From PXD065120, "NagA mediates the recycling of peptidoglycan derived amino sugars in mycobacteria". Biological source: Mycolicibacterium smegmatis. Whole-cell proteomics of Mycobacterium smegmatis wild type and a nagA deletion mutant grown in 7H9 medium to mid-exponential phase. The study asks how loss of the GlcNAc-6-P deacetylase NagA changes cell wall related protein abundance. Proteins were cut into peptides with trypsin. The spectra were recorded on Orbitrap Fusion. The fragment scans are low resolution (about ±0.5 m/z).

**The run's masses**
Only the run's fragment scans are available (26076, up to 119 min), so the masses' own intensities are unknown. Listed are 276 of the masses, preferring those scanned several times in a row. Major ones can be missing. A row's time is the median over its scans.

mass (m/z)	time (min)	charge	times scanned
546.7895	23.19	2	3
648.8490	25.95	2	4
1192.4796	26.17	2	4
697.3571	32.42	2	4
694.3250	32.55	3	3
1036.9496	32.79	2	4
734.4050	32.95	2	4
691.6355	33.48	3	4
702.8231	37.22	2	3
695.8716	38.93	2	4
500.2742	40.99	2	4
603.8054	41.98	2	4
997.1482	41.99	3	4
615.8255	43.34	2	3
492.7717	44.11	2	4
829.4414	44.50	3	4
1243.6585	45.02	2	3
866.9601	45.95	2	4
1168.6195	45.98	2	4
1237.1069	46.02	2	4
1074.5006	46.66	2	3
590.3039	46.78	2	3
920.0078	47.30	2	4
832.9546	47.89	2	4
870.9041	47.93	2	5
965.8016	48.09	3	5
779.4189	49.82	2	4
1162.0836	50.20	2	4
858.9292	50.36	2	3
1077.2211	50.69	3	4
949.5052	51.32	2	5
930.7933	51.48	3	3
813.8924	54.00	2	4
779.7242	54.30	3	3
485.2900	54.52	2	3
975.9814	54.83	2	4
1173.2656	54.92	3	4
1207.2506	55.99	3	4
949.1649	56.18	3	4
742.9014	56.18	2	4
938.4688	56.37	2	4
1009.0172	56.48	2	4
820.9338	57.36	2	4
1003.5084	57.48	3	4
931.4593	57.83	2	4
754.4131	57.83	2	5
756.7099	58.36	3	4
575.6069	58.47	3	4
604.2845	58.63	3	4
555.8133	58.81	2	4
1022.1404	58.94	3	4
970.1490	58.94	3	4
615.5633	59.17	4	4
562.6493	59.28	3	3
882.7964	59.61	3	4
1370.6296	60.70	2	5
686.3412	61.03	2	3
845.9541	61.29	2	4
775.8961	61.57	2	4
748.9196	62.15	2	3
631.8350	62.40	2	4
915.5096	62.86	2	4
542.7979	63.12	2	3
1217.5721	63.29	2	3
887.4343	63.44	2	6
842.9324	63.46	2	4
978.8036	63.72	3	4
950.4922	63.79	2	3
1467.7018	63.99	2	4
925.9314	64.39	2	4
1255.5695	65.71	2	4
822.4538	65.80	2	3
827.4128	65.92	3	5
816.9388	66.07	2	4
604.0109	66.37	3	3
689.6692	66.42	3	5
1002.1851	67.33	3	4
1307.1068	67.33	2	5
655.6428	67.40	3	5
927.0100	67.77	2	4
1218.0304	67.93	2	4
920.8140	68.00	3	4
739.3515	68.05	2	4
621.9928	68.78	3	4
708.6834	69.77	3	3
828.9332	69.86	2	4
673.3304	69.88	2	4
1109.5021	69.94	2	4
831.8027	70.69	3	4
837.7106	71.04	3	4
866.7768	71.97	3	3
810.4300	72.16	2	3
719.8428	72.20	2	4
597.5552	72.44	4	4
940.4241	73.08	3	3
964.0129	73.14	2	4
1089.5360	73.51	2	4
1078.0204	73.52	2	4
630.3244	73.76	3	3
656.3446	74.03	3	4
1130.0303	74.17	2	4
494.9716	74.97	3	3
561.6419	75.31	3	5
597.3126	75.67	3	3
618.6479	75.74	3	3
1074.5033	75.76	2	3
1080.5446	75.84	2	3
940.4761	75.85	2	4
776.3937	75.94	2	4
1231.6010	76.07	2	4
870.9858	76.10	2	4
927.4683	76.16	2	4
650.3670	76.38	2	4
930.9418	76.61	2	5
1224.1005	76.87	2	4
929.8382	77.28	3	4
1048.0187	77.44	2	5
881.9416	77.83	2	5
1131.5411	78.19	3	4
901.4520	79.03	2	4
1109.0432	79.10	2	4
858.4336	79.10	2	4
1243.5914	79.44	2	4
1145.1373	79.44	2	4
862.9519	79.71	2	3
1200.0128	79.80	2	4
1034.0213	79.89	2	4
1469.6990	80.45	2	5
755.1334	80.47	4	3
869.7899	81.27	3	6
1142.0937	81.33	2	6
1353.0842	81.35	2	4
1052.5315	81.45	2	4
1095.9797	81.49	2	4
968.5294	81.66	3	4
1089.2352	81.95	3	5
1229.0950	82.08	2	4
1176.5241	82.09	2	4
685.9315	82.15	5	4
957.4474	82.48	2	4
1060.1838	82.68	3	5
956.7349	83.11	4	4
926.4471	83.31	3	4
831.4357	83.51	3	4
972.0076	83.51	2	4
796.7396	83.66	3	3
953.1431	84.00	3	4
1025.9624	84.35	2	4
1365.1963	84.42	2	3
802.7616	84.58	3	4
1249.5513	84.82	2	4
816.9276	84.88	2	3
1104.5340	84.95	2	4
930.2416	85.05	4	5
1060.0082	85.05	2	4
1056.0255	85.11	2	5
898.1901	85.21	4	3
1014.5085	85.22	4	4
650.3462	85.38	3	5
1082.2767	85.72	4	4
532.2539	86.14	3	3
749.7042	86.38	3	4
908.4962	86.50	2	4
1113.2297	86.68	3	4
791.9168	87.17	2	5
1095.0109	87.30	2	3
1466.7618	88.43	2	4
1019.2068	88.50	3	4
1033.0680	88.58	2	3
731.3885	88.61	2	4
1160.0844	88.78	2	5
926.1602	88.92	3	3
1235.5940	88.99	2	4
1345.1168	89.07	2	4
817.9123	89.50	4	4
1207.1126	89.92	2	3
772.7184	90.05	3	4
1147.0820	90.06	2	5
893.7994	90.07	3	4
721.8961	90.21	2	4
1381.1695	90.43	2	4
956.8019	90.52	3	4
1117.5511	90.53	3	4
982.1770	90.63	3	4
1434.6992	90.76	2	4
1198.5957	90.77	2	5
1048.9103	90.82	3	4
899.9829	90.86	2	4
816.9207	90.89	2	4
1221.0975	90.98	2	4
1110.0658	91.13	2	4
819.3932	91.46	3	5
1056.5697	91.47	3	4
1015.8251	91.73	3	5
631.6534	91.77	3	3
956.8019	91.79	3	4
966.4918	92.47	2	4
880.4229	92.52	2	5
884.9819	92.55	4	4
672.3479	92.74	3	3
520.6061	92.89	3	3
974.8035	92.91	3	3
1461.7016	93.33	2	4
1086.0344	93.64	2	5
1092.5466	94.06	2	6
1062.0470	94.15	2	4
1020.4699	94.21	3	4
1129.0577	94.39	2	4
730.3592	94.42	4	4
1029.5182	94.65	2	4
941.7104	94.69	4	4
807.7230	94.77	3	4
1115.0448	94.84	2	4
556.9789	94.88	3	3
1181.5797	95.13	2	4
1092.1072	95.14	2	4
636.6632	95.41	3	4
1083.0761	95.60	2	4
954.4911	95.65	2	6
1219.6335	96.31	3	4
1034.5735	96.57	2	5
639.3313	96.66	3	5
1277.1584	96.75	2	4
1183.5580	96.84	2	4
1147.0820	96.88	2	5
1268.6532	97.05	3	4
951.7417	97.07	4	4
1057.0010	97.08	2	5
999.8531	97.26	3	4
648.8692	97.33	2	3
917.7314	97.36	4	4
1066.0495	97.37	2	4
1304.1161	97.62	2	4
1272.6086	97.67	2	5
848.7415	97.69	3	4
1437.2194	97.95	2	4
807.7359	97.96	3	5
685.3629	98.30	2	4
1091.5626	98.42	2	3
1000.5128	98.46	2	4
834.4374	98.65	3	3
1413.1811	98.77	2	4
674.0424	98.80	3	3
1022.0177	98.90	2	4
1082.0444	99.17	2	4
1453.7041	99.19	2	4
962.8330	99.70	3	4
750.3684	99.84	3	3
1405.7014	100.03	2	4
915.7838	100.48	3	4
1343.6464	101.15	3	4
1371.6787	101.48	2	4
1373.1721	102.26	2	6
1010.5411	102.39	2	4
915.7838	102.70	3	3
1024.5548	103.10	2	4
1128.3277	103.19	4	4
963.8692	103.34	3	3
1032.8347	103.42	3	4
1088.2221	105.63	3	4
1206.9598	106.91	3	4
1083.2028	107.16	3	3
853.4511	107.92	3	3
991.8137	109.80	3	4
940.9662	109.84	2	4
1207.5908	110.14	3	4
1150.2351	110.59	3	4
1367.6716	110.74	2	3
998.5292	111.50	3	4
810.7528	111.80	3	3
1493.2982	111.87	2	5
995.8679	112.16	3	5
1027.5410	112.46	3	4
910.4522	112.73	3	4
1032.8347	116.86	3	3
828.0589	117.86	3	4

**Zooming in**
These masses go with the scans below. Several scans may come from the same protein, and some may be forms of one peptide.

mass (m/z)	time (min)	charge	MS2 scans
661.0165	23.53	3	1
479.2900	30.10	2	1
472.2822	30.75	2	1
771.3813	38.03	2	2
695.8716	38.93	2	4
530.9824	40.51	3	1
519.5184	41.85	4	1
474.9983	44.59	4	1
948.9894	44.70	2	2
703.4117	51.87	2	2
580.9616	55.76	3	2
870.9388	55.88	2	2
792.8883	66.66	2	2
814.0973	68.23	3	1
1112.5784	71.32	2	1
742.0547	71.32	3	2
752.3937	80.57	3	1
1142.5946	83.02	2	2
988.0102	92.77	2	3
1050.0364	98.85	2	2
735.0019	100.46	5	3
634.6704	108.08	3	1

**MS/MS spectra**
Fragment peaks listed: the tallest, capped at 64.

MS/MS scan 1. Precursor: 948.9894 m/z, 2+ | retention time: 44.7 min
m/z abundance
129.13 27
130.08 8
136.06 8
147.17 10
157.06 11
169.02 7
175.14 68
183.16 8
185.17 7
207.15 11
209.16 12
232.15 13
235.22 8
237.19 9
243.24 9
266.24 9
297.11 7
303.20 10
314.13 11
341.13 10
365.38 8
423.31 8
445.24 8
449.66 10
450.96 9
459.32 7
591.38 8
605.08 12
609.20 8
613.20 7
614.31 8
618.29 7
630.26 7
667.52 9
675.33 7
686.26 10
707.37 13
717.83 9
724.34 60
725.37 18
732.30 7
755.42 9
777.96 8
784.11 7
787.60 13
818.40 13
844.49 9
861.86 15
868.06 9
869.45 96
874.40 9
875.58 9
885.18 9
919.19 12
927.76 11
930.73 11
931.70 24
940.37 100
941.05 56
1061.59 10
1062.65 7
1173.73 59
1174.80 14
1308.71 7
Ranked matches:
* RAAYFDGTVEAYLHKR (0.90)
Fragment annotation: 175.14 [y1], 303.20 [y2], 787.60 [y6], 1173.73 [y10], 609.20 [b5], 724.34 [b6], 157.06 [y1-H2O], 423.31 [y3-NH3], 445.24 [b4-NH3], 591.38 [b5-H2O], 707.37 [b6-NH3], 129.13 [a1], 940.37 [parent-H2O 2+], 136.06 [imm Y], 725.37 [b6 isotope], 1174.80 [y10 isotope]

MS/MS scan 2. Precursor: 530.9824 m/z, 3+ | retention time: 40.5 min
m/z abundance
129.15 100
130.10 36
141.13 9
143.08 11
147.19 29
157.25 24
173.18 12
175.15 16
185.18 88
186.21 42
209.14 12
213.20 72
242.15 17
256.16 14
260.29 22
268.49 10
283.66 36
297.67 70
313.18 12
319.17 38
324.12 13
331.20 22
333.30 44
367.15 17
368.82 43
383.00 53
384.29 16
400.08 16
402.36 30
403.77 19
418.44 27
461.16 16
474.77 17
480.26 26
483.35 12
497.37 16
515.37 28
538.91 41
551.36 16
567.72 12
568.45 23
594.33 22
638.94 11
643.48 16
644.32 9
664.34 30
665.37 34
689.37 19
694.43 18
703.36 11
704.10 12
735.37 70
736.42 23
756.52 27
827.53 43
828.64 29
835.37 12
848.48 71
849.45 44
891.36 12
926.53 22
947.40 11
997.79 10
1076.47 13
Ranked matches:
* GKEAAHAVALQIAALK (0.99)
Fragment annotation: 147.19 [y1], 260.29 [y2], 331.20 [y3], 402.36 [y4], 515.37 [y5], 643.48 [y6], 756.52 [y7], 827.53 [y8], 926.53 [y9], 997.79 [y10], 638.94 [y13 2+], 703.36 [y14 2+], 594.33 [b6], 297.67 [b6 2+], 665.37 [b7], 333.30 [b7 2+], 383.00 [b8 2+], 418.44 [b9 2+], 474.77 [b10 2+], 538.91 [b11 2+], 129.15 [y1-H2O], 384.29 [y4-H2O], 497.37 [y5-H2O], 828.64 [y8 isotope]

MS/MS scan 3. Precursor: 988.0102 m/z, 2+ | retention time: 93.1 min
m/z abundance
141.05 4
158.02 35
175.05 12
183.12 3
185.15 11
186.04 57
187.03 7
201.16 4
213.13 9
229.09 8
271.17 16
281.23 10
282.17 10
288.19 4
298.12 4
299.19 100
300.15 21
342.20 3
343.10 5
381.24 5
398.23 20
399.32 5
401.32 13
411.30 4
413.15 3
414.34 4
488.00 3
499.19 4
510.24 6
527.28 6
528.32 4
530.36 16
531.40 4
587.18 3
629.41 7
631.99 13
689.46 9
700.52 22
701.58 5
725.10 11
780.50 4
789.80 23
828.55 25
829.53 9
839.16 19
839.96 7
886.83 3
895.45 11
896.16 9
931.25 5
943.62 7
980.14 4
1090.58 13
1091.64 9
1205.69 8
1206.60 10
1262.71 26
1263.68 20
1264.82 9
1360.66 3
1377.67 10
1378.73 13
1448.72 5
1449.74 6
Ranked matches:
* NALVEADGDFDKAVELLR (0.99)
Fragment annotation: 175.05 [y1], 288.19 [y2], 401.32 [y3], 530.36 [y4], 629.41 [y5], 700.52 [y6], 828.55 [y7], 943.62 [y8], 1090.58 [y9], 1205.69 [y10], 1262.71 [y11], 631.99 [y11 2+], 1377.67 [y12], 689.46 [y12 2+], 1448.72 [y13], 725.10 [y13 2+], 839.16 [y15 2+], 895.45 [y16 2+], 931.25 [y17 2+], 186.04 [b2], 299.19 [b3], 398.23 [b4], 527.28 [b5], 1360.66 [y12-NH3], 780.50 [y14-H2O 2+], 281.23 [b3-H2O], 282.17 [b3-NH3], 381.24 [b4-NH3], 510.24 [b5-NH3], 158.02 [a2], 499.19 [a5], 271.17 [a3 or y2-NH3], 399.32 [b4 isotope], 531.40 [y4 isotope], 701.58 [y6 isotope], 829.53 [y7 isotope], 1091.64 [y9 isotope], 1263.68 [y11 isotope]

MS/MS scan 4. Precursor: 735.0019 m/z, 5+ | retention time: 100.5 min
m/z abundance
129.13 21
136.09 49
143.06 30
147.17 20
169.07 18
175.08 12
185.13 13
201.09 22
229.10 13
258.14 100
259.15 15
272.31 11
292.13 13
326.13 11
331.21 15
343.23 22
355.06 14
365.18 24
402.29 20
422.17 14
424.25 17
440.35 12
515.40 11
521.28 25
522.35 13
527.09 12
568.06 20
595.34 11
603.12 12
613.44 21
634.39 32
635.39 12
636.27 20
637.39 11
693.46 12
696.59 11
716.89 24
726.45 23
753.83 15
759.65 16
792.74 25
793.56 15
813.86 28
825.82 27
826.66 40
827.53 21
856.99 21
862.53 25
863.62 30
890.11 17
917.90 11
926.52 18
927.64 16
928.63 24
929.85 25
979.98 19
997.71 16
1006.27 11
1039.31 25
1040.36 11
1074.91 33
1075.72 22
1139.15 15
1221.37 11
Against scan 2, the neutral mass is about 2080.05 Da heavier. Shared peaks include that scan's y1, y3, y4, y5, y9 and y10.
Ranked matches:
* AADLPPAVGVLVEYQAGDADKGKEAAHAVALQIAALK (0.99)
Fragment annotation: 147.17 [y1], 331.21 [y3], 402.29 [y4], 515.40 [y5], 926.52 [y9], 997.71 [y10], 568.06 [y11 2+], 917.90 [y18 2+], 1039.31 [y21 2+], 1074.91 [y22 2+], 759.65 [y23 3+], 856.99 [y25 3+], 890.11 [y26 3+], 143.06 [b2], 258.14 [b3], 636.27 [b7], 826.66 [b17 2+], 129.13 [y1-H2O], 343.23 [a4], 136.09 [imm Y], 637.39 [b7 isotope]

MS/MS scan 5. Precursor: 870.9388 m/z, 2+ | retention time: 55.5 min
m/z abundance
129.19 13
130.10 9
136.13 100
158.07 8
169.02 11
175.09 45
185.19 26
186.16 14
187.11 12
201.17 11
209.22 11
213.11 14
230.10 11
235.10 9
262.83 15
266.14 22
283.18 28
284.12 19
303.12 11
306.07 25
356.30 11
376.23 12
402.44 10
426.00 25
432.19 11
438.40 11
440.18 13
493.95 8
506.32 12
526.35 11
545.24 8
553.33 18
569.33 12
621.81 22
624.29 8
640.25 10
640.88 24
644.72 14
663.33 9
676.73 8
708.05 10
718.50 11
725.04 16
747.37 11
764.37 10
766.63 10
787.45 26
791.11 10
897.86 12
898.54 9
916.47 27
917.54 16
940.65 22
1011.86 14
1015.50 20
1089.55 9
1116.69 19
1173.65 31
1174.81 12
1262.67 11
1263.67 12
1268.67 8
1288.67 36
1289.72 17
Compared with scan 1, the neutral mass is about 156.10 Da lighter. Shared peaks include that scan's y1, y2, y6 and y10.
Ranked matches:
* AAYFDGTVEAYLHKR (0.99)
Fragment annotation: 175.09 [y1], 303.12 [y2], 440.18 [y3], 553.33 [y4], 787.45 [y6], 916.47 [y7], 1015.50 [y8], 1116.69 [y9], 1173.65 [y10], 1288.67 [y11], 718.50 [y12 2+], 306.07 [b3], 158.07 [y1-NH3], 136.13 [imm Y], 917.54 [y7 isotope], 1174.81 [y10 isotope], 1289.72 [y11 isotope]

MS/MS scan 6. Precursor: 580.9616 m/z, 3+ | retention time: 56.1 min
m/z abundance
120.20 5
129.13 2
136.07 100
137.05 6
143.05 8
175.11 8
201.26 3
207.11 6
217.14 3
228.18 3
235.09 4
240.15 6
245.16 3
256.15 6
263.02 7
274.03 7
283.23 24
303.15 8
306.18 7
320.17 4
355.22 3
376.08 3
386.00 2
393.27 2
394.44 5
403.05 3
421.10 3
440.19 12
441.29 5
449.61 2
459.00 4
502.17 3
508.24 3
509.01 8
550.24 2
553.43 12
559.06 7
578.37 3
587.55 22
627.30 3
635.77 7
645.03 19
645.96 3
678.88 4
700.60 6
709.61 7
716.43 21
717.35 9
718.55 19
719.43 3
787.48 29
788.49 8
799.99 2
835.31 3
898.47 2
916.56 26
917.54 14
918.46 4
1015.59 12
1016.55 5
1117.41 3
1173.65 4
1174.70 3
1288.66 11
The same neutral mass as scan 5, at another charge. Shared peaks include scan 5's y3, y4, y6, y7, y8, y10, y11 and y12 2+.
Ranked matches:
* AAYFDGTVEAYLHKR (0.99)
Fragment annotation: 175.11 [y1], 303.15 [y2], 440.19 [y3], 553.43 [y4], 716.43 [y5], 787.48 [y6], 394.44 [y6 2+], 916.56 [y7], 459.00 [y7 2+], 1015.59 [y8], 508.24 [y8 2+], 559.06 [y9 2+], 1173.65 [y10], 587.55 [y10 2+], 1288.66 [y11], 645.03 [y11 2+], 718.55 [y12 2+], 799.99 [y13 2+], 143.05 [b2], 306.18 [b3], 898.47 [y7-H2O], 578.37 [y10-H2O 2+], 120.20 [imm F], 136.07 [imm Y], 441.29 [y3 isotope], 717.35 [y5 isotope], 788.49 [y6 isotope], 917.54 [y7 isotope], 1016.55 [y8 isotope], 1174.70 [y10 isotope]

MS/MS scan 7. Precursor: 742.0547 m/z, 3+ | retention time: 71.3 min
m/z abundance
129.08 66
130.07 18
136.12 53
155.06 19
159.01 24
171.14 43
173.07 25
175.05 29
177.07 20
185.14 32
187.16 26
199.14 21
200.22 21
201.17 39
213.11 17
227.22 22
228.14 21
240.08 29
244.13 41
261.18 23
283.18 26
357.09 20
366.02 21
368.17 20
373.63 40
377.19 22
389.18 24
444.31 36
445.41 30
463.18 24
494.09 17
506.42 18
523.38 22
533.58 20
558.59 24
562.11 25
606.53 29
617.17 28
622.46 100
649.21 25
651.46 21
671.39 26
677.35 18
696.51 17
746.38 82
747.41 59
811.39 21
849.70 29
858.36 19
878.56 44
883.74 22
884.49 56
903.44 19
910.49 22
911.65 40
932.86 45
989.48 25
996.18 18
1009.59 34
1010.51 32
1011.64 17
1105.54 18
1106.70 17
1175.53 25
Ranked matches:
* VTGFYKDVVLLDQPSVSDNK (0.99)
Fragment annotation: 261.18 [y2], 463.18 [y4], 649.21 [y6], 746.38 [y7], 373.63 [y7 2+], 989.48 [y9], 201.17 [b2], 696.51 [b6], 811.39 [b7], 1009.59 [b9], 129.08 [y1-H2O], 240.08 [b3-H2O], 173.07 [a2], 562.11 [b10 2+ or y5], 910.49 [b8 or y16 2+], 136.12 [imm Y]

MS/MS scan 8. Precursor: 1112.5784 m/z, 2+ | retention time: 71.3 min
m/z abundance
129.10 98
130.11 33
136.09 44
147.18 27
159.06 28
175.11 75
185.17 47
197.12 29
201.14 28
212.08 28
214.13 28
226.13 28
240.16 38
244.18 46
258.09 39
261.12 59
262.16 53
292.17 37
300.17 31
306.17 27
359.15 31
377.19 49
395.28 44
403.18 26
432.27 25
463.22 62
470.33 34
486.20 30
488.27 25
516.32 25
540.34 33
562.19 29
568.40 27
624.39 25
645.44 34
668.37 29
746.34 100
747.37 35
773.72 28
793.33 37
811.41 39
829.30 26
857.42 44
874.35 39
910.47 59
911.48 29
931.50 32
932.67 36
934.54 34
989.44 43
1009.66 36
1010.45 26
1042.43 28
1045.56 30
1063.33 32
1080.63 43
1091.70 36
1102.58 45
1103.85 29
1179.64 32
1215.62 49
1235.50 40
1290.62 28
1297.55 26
Same neutral mass as scan 7, in a different charge state and at about the same time. The peaks in common include that scan's b2, b7, b9, y2, y4, y7 and y9.
Ranked matches:
* VTGFYKDVVLLDQPSVSDNK (0.99)
Fragment annotation: 147.18 [y1], 261.12 [y2], 463.22 [y4], 562.19 [y5], 746.34 [y7], 874.35 [y8], 989.44 [y9], 1102.58 [y10], 1215.62 [y11], 1063.33 [y19 2+], 201.14 [b2], 258.09 [b3], 568.40 [b5], 811.41 [b7], 910.47 [b8], 1009.66 [b9], 129.10 [y1-H2O], 240.16 [b3-H2O], 793.33 [b7-H2O], 377.19 [a4], 668.37 [a6], 1103.85 [parent-H2O 2+], 136.09 [imm Y], 747.37 [y7 isotope], 911.48 [b8 isotope]

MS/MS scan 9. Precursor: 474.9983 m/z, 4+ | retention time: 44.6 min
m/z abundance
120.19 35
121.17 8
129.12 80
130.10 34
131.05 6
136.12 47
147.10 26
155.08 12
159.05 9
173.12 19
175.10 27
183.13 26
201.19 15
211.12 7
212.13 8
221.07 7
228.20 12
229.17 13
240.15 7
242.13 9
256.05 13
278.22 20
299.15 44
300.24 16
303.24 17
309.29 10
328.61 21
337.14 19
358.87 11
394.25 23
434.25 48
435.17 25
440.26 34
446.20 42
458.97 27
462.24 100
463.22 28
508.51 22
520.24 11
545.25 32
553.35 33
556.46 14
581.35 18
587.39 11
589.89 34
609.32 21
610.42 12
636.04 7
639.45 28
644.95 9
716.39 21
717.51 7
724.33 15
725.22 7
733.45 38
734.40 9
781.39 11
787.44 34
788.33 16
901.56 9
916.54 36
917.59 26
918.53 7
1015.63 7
Same neutral mass as scan 1, in a different charge state and at about the same time. Shared peaks include scan 1's b5, b6, y1, y2 and y6.
Ranked matches:
* RAAYFDGTVEAYLHKR (0.99)
Fragment annotation: 175.10 [y1], 303.24 [y2], 440.26 [y3], 553.35 [y4], 716.39 [y5], 358.87 [y5 2+], 787.44 [y6], 394.25 [y6 2+], 916.54 [y7], 458.97 [y7 2+], 1015.63 [y8], 508.51 [y8 2+], 587.39 [y10 2+], 644.95 [y11 2+], 228.20 [b2], 299.15 [b3], 462.24 [b4], 609.32 [b5], 724.33 [b6], 781.39 [b7], 636.04 [y11-H2O 2+], 211.12 [b2-NH3], 129.12 [a1], 434.25 [a4], 581.35 [a5 or y15 3+], 120.19 [imm F], 136.12 [imm Y], 463.22 [b4 isotope], 717.51 [y5 isotope], 725.22 [b6 isotope], 788.33 [y6 isotope], 917.59 [y7 isotope]

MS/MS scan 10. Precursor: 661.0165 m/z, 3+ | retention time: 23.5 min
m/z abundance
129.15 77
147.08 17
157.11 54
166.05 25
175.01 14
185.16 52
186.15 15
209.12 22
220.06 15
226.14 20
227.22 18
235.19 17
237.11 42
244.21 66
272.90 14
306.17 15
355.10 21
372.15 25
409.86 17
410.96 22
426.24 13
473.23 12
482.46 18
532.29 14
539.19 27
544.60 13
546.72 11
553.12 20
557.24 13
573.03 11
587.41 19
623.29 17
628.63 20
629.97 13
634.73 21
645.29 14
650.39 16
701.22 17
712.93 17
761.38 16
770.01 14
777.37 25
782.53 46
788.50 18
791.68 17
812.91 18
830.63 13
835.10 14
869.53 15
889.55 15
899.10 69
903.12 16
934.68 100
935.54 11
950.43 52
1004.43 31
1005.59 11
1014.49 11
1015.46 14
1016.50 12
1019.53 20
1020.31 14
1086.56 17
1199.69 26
Ranked matches:
* IAEETARNEGKPEQALPK (0.99)
Fragment annotation: 147.08 [y1], 244.21 [y2], 782.53 [y7], 770.01 [y14 2+], 899.10 [y16 2+], 934.68 [y17 2+], 185.16 [b2], 1014.49 [b9], 1199.69 [b11], 777.37 [b14 2+], 812.91 [b15 2+], 869.53 [b16 2+], 129.15 [y1-H2O], 226.14 [y2-H2O], 157.11 [a2]

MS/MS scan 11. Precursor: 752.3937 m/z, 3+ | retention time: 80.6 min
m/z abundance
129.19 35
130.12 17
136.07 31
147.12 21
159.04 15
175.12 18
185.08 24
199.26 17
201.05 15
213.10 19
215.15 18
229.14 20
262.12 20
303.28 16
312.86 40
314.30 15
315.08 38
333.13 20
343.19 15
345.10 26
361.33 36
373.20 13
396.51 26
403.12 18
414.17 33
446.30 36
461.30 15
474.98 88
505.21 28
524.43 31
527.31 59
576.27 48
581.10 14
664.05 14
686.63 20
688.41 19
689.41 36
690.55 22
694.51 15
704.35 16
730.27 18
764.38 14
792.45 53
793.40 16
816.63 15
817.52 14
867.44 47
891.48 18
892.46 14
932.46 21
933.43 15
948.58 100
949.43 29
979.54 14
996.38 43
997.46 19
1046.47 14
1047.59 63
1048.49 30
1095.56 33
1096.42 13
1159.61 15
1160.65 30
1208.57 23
Ranked matches:
* RAADLPPAVGVLVEYQAGDADK (0.99)
Fragment annotation: 147.12 [y1], 262.12 [y2], 333.13 [y3], 505.21 [y5], 576.27 [y6], 704.35 [y7], 867.44 [y8], 996.38 [y9], 1095.56 [y10], 1208.57 [y11], 816.63 [y16 2+], 414.17 [b4], 527.31 [b5], 312.86 [b6 2+], 361.33 [b7 2+], 792.45 [b8], 891.48 [b9], 446.30 [b9 2+], 948.58 [b10], 474.98 [b10 2+], 1047.59 [b11], 524.43 [b11 2+], 1160.65 [b12], 581.10 [b12 2+], 129.19 [a1 or y1-H2O], 136.07 [imm Y], 793.40 [b8 isotope], 949.43 [b10 isotope], 1048.49 [b11 isotope], 1096.42 [y10 isotope]

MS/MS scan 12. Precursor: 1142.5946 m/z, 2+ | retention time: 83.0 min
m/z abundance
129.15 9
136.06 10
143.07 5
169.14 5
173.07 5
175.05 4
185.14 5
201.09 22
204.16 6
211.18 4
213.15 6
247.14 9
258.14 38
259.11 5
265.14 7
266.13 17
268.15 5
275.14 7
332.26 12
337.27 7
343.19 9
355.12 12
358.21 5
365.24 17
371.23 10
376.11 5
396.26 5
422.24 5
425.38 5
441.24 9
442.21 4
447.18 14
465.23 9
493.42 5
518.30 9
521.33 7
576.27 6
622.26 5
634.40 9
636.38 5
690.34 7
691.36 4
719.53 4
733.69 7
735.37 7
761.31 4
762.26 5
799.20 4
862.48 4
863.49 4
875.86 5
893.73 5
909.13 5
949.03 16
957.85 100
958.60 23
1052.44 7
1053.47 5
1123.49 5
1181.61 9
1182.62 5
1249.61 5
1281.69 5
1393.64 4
Relative to scan 4, this peptide measures about 1386.80 Da lighter. Recurring here: scan 4's b2, b3 and b7.
Ranked matches:
* AADLPPAVGVLVEYQAGDADKGK (0.99)
Fragment annotation: 204.16 [y2], 332.26 [y3], 447.18 [y4], 518.30 [y5], 690.34 [y7], 761.31 [y8], 1052.44 [y10], 1181.61 [y11], 1393.64 [y13], 909.13 [y18 2+], 957.85 [y19 2+], 143.07 [b2], 258.14 [b3], 371.23 [b4], 636.38 [b7], 735.37 [b8], 129.15 [y1-H2O], 343.19 [a4], 136.06 [imm Y], 1053.47 [y10 isotope], 1182.62 [y11 isotope]

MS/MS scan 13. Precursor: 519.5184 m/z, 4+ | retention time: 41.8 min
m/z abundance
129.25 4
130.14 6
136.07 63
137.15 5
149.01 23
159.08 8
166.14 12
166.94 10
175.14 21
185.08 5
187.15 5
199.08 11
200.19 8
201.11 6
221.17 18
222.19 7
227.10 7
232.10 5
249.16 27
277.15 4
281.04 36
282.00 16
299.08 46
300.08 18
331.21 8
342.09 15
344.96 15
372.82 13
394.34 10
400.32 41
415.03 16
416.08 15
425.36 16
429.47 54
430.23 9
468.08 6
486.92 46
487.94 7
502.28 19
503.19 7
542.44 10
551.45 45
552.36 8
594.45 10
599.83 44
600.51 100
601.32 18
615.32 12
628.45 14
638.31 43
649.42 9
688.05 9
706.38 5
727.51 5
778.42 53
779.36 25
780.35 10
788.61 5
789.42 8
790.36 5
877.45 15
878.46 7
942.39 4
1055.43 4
Ranked matches:
* YLTREDVPEDIVANERR (0.99)
Fragment annotation: 175.14 [y1], 331.21 [y2], 166.14 [y2 2+], 372.82 [y6 2+], 429.47 [y7 2+], 486.92 [y8 2+], 551.45 [y9 2+], 599.83 [y10 2+], 400.32 [y10 3+], 649.42 [y11 2+], 638.31 [y16 3+], 277.15 [b2], 778.42 [b6], 877.45 [b7], 727.51 [y6-NH3], 542.44 [y9-H2O 2+], 249.16 [a2], 136.07 [imm Y], 779.36 [b6 isotope], 878.46 [b7 isotope]

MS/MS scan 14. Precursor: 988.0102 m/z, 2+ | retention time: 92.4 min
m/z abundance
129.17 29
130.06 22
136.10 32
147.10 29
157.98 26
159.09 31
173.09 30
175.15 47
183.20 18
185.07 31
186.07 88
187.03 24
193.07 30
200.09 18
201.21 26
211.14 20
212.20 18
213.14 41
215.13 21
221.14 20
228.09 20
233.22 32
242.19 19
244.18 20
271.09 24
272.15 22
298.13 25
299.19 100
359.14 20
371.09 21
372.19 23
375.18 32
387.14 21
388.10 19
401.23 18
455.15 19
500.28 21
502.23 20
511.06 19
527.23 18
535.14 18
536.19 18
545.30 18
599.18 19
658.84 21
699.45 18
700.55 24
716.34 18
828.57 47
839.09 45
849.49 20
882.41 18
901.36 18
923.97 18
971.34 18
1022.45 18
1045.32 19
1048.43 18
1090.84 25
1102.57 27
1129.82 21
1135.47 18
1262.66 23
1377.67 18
Same precursor as scan 3. The peaks in common include scan 3's b5, y1, y3, y6, y7, y11, y12 and y15 2+.
Ranked matches:
* NALVEADGDFDKAVELLR (0.99)
Fragment annotation: 175.15 [y1], 401.23 [y3], 700.55 [y6], 828.57 [y7], 1262.66 [y11], 1377.67 [y12], 839.09 [y15 2+], 186.07 [b2], 299.19 [b3], 527.23 [b5]

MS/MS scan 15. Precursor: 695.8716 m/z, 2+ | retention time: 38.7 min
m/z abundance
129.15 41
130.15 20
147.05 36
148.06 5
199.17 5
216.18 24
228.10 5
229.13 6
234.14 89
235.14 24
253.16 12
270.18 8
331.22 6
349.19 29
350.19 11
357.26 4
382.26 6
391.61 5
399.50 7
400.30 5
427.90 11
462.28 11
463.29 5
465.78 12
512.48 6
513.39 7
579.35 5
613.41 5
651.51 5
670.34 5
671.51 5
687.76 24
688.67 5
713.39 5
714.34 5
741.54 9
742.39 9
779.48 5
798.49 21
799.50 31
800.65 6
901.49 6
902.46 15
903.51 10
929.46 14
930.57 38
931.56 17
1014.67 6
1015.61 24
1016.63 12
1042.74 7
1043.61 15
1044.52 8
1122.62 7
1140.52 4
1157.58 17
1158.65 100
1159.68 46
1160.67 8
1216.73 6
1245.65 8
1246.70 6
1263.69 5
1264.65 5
Ranked matches:
* LRELTGAGMLDSK (0.99)
Fragment annotation: 147.05 [y1], 234.14 [y2], 349.19 [y3], 462.28 [y4], 270.18 [b2], 613.41 [b5], 670.34 [b6], 741.54 [b7], 798.49 [b8], 929.46 [b9], 1157.58 [b11], 129.15 [y1-H2O], 216.18 [y2-H2O], 331.22 [y3-H2O], 253.16 [b2-NH3], 382.26 [b3-NH3], 1140.52 [b11-NH3], 713.39 [a7], 901.49 [a9], 1216.73 [a12]

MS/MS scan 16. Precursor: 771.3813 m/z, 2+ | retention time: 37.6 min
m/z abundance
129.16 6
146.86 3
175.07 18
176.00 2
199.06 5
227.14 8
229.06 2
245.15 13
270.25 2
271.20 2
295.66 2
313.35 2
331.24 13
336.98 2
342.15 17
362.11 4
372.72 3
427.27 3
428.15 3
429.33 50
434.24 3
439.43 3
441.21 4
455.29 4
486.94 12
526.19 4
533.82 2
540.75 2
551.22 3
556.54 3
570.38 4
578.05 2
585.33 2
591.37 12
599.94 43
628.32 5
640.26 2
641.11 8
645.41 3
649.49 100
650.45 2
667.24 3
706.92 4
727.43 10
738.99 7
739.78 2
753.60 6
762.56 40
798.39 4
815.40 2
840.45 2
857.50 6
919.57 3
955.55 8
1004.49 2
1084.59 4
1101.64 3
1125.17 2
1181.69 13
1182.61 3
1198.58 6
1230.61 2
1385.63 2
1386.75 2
Against scan 13, this peptide measures about 533.30 Da lighter. Shared peaks include that scan's y1, y2, y6 2+, y7 2+, y8 2+, y9 2+, y10 2+ and y11 2+. Moved by the same mass: that scan's b6 to 245.15 (b2 here).
Ranked matches:
* EDVPEDIVANERR (0.99)
Fragment annotation: 175.07 [y1], 331.24 [y2], 645.41 [y5], 372.72 [y6 2+], 857.50 [y7], 429.33 [y7 2+], 486.94 [y8 2+], 1101.64 [y9], 551.22 [y9 2+], 1198.58 [y10], 599.94 [y10 2+], 649.49 [y11 2+], 706.92 [y12 2+], 245.15 [b2], 441.21 [b4], 570.38 [b5], 798.39 [b7], 313.35 [y2-H2O], 628.32 [y5-NH3], 727.43 [y6-NH3], 840.45 [y7-NH3], 955.55 [y8-NH3], 1084.59 [y9-NH3], 1181.69 [y10-NH3], 227.14 [b2-H2O], 667.24 [b6-H2O], 762.56 [parent-H2O 2+], 1182.61 [y10-NH3 isotope]

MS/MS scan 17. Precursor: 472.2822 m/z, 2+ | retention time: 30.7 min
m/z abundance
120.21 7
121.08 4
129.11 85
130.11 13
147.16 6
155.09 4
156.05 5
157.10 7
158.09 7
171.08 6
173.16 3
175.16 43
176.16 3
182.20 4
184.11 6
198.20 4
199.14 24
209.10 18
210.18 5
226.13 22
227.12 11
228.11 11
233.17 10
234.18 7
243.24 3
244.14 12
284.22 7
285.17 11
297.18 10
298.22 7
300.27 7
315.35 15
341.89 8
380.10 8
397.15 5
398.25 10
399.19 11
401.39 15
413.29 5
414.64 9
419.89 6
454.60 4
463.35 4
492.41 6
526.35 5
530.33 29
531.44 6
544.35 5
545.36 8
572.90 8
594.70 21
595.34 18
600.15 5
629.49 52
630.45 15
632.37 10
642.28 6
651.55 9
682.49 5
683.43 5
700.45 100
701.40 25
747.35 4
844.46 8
Against scan 3, this peptide measures about 1031.46 Da lighter. The peaks in common include that scan's y1, y3, y4, y5 and y6.
Ranked matches:
* DKAVELLR (0.99)
Fragment annotation: 175.16 [y1], 401.39 [y3], 530.33 [y4], 629.49 [y5], 700.45 [y6], 244.14 [b2], 157.10 [y1-H2O], 682.49 [y6-H2O], 683.43 [y6-NH3], 226.13 [b2-H2O], 297.18 [b3-H2O], 397.15 [b4-NH3], 526.35 [b5-NH3], 315.35 [b3 or y5 2+], 463.35 [parent-H2O 2+], 531.44 [y4 isotope], 630.45 [y5 isotope], 701.40 [y6 isotope]

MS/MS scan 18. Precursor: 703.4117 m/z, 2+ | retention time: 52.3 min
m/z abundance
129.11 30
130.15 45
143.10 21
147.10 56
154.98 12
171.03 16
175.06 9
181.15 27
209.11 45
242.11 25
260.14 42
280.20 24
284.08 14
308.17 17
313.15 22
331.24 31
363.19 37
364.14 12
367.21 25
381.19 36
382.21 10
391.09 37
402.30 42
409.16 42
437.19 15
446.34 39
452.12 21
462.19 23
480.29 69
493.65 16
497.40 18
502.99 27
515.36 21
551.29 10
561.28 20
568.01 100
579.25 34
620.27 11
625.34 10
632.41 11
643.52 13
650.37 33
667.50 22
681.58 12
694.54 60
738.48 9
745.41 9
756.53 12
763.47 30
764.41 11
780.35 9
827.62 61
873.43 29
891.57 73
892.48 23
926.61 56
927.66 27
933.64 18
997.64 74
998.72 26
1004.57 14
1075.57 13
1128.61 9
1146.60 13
Against scan 2, this peptide measures about 185.12 Da lighter. Recurring here: that scan's y3, y4, y5, y6, y7, y8, y9 and y10. Shifted by that mass, divided by the ion's charge: scan 2's b6 to 409.16 (b4 here), b7 to 480.29 (b5 here), b11 2+ to 446.34 (b9 2+ here).
Ranked matches:
* EAAHAVALQIAALK (0.99)
Fragment annotation: 147.10 [y1], 260.14 [y2], 331.24 [y3], 402.30 [y4], 515.36 [y5], 643.52 [y6], 756.53 [y7], 827.62 [y8], 926.61 [y9], 997.64 [y10], 568.01 [y11 2+], 409.16 [b4], 480.29 [b5], 579.25 [b6], 650.37 [b7], 763.47 [b8], 891.57 [b9], 446.34 [b9 2+], 1004.57 [b10], 502.99 [b10 2+], 1075.57 [b11], 1146.60 [b12], 129.11 [y1-H2O], 242.11 [y2-H2O], 313.15 [y3-H2O], 497.40 [y5-H2O], 625.34 [y6-H2O], 738.48 [y7-H2O], 391.09 [b4-H2O], 462.19 [b5-H2O], 561.28 [b6-H2O], 632.41 [b7-H2O], 745.41 [b8-H2O], 873.43 [b9-H2O], 1128.61 [b12-H2O], 381.19 [a4], 551.29 [a6], 694.54 [parent-H2O 2+], 764.41 [b8 isotope], 892.48 [b9 isotope], 927.66 [y9 isotope], 998.72 [y10 isotope]

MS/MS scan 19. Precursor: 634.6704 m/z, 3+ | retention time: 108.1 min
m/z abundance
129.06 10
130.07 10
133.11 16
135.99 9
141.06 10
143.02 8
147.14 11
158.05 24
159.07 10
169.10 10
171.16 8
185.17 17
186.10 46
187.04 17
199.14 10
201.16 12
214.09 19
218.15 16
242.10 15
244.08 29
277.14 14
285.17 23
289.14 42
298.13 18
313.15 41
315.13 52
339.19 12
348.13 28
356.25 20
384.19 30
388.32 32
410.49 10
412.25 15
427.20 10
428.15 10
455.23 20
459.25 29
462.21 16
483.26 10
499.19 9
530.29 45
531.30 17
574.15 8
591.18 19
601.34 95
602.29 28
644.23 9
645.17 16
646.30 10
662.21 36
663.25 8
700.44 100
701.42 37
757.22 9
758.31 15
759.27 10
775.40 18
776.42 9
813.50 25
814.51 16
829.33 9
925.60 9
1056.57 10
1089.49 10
Ranked matches:
* NAEFQ[Deamidated]ALADQIVAAAVAAK (0.98)
Fragment annotation: 147.14 [y1], 218.15 [y2], 289.14 [y3], 388.32 [y4], 459.25 [y5], 530.29 [y6], 601.34 [y7], 700.44 [y8], 813.50 [y9], 1056.57 [y11], 186.10 [b2], 315.13 [b3], 462.21 [b4], 591.18 [b5], 662.21 [b6], 775.40 [b7], 1089.49 [b10], 129.06 [y1-H2O], 130.07 [y1-NH3], 574.15 [b5-NH3], 644.23 [b6-H2O], 829.33 [b8-NH3], 158.05 [a2], 758.31 [b7-NH3 or b15 2+], 531.30 [y6 isotope], 602.29 [y7 isotope], 663.25 [b6 isotope], 701.42 [y8 isotope], 776.42 [b7 isotope], 814.51 [y9 isotope]

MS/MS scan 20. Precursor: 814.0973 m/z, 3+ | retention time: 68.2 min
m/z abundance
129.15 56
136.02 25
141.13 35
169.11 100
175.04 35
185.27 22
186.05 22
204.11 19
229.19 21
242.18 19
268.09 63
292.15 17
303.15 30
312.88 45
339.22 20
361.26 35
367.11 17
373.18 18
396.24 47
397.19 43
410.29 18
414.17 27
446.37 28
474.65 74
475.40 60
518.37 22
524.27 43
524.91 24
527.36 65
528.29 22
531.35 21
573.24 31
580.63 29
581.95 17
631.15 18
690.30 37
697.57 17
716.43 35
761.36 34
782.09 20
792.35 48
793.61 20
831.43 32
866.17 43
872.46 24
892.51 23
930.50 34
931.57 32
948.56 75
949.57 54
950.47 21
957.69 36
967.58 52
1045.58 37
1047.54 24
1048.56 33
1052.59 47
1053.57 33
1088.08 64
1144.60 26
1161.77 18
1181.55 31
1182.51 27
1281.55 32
Compared with scan 12, this peptide measures about 156.10 Da heavier. Recurring here: that scan's y2, y5, y7, y8, y10, y11 and y19 2+. Moved by the same mass: scan 12's b3 to 414.17 (b4 here), b4 to 527.36 (b5 here), b7 to 792.35 (b8 here).
Ranked matches:
* RAADLPPAVGVLVEYQAGDADKGK (0.99)
Fragment annotation: 204.11 [y2], 518.37 [y5], 690.30 [y7], 761.36 [y8], 1052.59 [y10], 1181.55 [y11], 697.57 [y13 2+], 957.69 [y19 2+], 414.17 [b4], 527.36 [b5], 312.88 [b6 2+], 361.26 [b7 2+], 792.35 [b8], 446.37 [b9 2+], 948.56 [b10], 1047.54 [b11], 524.27 [b11 2+], 872.46 [y9-NH3], 930.50 [b10-H2O], 129.15 [a1 or y1-H2O], 136.02 [imm Y], 528.29 [b5 isotope], 949.57 [b10 isotope], 1053.57 [y10 isotope], 1182.51 [y11 isotope]

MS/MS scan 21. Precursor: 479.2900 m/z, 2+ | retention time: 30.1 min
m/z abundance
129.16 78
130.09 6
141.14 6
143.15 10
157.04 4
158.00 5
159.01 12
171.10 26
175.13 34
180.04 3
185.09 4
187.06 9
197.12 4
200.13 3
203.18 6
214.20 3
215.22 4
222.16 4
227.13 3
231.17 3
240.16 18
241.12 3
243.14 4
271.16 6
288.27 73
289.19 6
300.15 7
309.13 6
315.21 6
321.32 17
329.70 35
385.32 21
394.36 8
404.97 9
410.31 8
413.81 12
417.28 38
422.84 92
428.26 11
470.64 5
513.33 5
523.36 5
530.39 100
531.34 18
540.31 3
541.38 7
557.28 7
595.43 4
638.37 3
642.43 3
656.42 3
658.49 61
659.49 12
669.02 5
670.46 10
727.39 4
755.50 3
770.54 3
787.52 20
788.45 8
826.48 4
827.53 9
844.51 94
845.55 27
Ranked matches:
* IGEKLELR (0.99)
Fragment annotation: 175.13 [y1], 288.27 [y2], 417.28 [y3], 530.39 [y4], 658.49 [y5], 329.70 [y5 2+], 787.52 [y6], 394.36 [y6 2+], 844.51 [y7], 422.84 [y7 2+], 171.10 [b2], 300.15 [b3], 428.26 [b4], 541.38 [b5], 670.46 [b6], 770.54 [y6-NH3], 385.32 [y6-H2O 2+], 826.48 [y7-H2O], 827.53 [y7-NH3], 413.81 [y7-H2O 2+], 410.31 [b4-H2O], 523.36 [b5-H2O], 143.15 [a2], 642.43 [a6], 755.50 [a7], 531.34 [y4 isotope], 659.49 [y5 isotope], 788.45 [y6 isotope], 845.55 [y7 isotope]

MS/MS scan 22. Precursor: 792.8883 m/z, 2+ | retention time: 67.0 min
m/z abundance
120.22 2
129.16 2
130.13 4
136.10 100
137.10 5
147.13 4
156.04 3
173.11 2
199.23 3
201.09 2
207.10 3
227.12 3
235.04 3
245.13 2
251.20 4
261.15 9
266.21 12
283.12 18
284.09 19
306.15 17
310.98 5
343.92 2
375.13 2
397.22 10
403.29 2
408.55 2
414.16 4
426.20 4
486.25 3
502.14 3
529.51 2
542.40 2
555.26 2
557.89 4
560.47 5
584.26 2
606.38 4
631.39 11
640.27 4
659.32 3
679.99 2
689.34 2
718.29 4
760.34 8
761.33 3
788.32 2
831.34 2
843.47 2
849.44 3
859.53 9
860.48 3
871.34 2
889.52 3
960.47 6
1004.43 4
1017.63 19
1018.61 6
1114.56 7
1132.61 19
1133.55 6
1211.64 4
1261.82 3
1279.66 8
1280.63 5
Compared with scan 6, this peptide measures about 156.10 Da lighter. Shared peaks include that scan's b3. Shifted by that mass: that scan's y2 to 147.13 (y1 here), y3 to 284.09 (y2 here), y4 to 397.22 (y3 here), y5 to 560.47 (y4 here), y6 to 631.39 (y5 here).
Ranked matches:
* AAYFDGTVEAYLHK (0.99)
Fragment annotation: 147.13 [y1], 284.09 [y2], 397.22 [y3], 560.47 [y4], 631.39 [y5], 760.34 [y6], 859.53 [y7], 960.47 [y8], 1017.63 [y9], 1132.61 [y10], 1279.66 [y11], 306.15 [b3], 129.16 [y1-H2O], 130.13 [y1-NH3], 266.21 [y2-H2O], 542.40 [y4-H2O], 1114.56 [y10-H2O], 120.22 [imm F], 136.10 [imm Y], 761.33 [y6 isotope], 860.48 [y7 isotope], 1018.61 [y9 isotope], 1133.55 [y10 isotope], 1280.63 [y11 isotope]

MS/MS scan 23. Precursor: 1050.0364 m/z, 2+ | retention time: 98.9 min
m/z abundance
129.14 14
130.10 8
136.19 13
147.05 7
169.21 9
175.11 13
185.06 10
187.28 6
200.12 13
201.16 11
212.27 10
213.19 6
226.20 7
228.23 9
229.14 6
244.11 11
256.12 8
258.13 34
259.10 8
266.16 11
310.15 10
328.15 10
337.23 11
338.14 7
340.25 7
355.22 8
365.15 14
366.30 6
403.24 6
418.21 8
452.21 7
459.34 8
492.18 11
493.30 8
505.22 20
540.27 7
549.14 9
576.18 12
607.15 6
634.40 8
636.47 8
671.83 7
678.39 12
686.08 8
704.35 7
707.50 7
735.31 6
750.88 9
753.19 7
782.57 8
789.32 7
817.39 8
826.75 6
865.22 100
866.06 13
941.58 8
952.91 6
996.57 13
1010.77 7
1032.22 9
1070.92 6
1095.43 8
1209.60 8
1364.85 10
Against scan 11, this peptide measures about 156.10 Da lighter. Recurring here: that scan's y1, y5, y6, y7, y9 and y10. Moved by the same mass: that scan's b4 to 258.13 (b3 here), b8 to 636.47 (b7 here), b9 to 735.31 (b8 here).
Ranked matches:
* AADLPPAVGVLVEYQAGDADK (0.99)
Fragment annotation: 147.05 [y1], 505.22 [y5], 576.18 [y6], 704.35 [y7], 996.57 [y9], 1095.43 [y10], 1364.85 [y13], 865.22 [y17 2+], 258.13 [b3], 636.47 [b7], 735.31 [b8], 129.14 [y1-H2O], 244.11 [y2-H2O], 707.50 [a8], 136.19 [imm Y]

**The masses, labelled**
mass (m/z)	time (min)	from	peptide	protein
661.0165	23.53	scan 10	IAEETARNEGKPEQALPK	tsf
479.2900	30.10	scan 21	IGEKLELR	tsf
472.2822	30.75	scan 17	DKAVELLR	tsf
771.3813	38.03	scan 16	EDVPEDIVANERR	tsf
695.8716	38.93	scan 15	LRELTGAGMLDSK	tsf
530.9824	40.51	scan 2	GKEAAHAVALQIAALK	tsf
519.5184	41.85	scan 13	YLTREDVPEDIVANERR	tsf
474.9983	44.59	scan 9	RAAYFDGTVEAYLHKR	tsf
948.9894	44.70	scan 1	RAAYFDGTVEAYLHKR	tsf
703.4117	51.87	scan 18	EAAHAVALQIAALK	tsf
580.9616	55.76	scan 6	AAYFDGTVEAYLHKR	tsf
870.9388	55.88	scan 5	AAYFDGTVEAYLHKR	tsf
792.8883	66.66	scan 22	AAYFDGTVEAYLHK	tsf
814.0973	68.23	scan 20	RAADLPPAVGVLVEYQAGDADKGK	tsf
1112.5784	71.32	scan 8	VTGFYKDVVLLDQPSVSDNK	tsf
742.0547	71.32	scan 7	VTGFYKDVVLLDQPSVSDNK	tsf
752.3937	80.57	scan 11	RAADLPPAVGVLVEYQAGDADK	tsf
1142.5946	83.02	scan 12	AADLPPAVGVLVEYQAGDADKGK	tsf
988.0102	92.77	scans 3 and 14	NALVEADGDFDKAVELLR	tsf
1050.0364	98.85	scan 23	AADLPPAVGVLVEYQAGDADK	tsf
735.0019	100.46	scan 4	AADLPPAVGVLVEYQAGDADKGKEAAHAVALQIAALK	tsf
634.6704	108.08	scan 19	NAEFQ[Deamidated]ALADQIVAAAVAAK	tsf

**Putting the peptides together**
- Scans 1, 2, 3, 4, 5, 6, 7, 8, 9, 10, 11, 12, 13, 14, 15, 16, 17, 18, 19, 20, 21, 22 and 23: 19 peptides of Elongation factor Ts (tsf, A0QVB9). These scans cover residues 12-42, 82-100, 128-188, 191-225 and 231-250 of its 275 residues.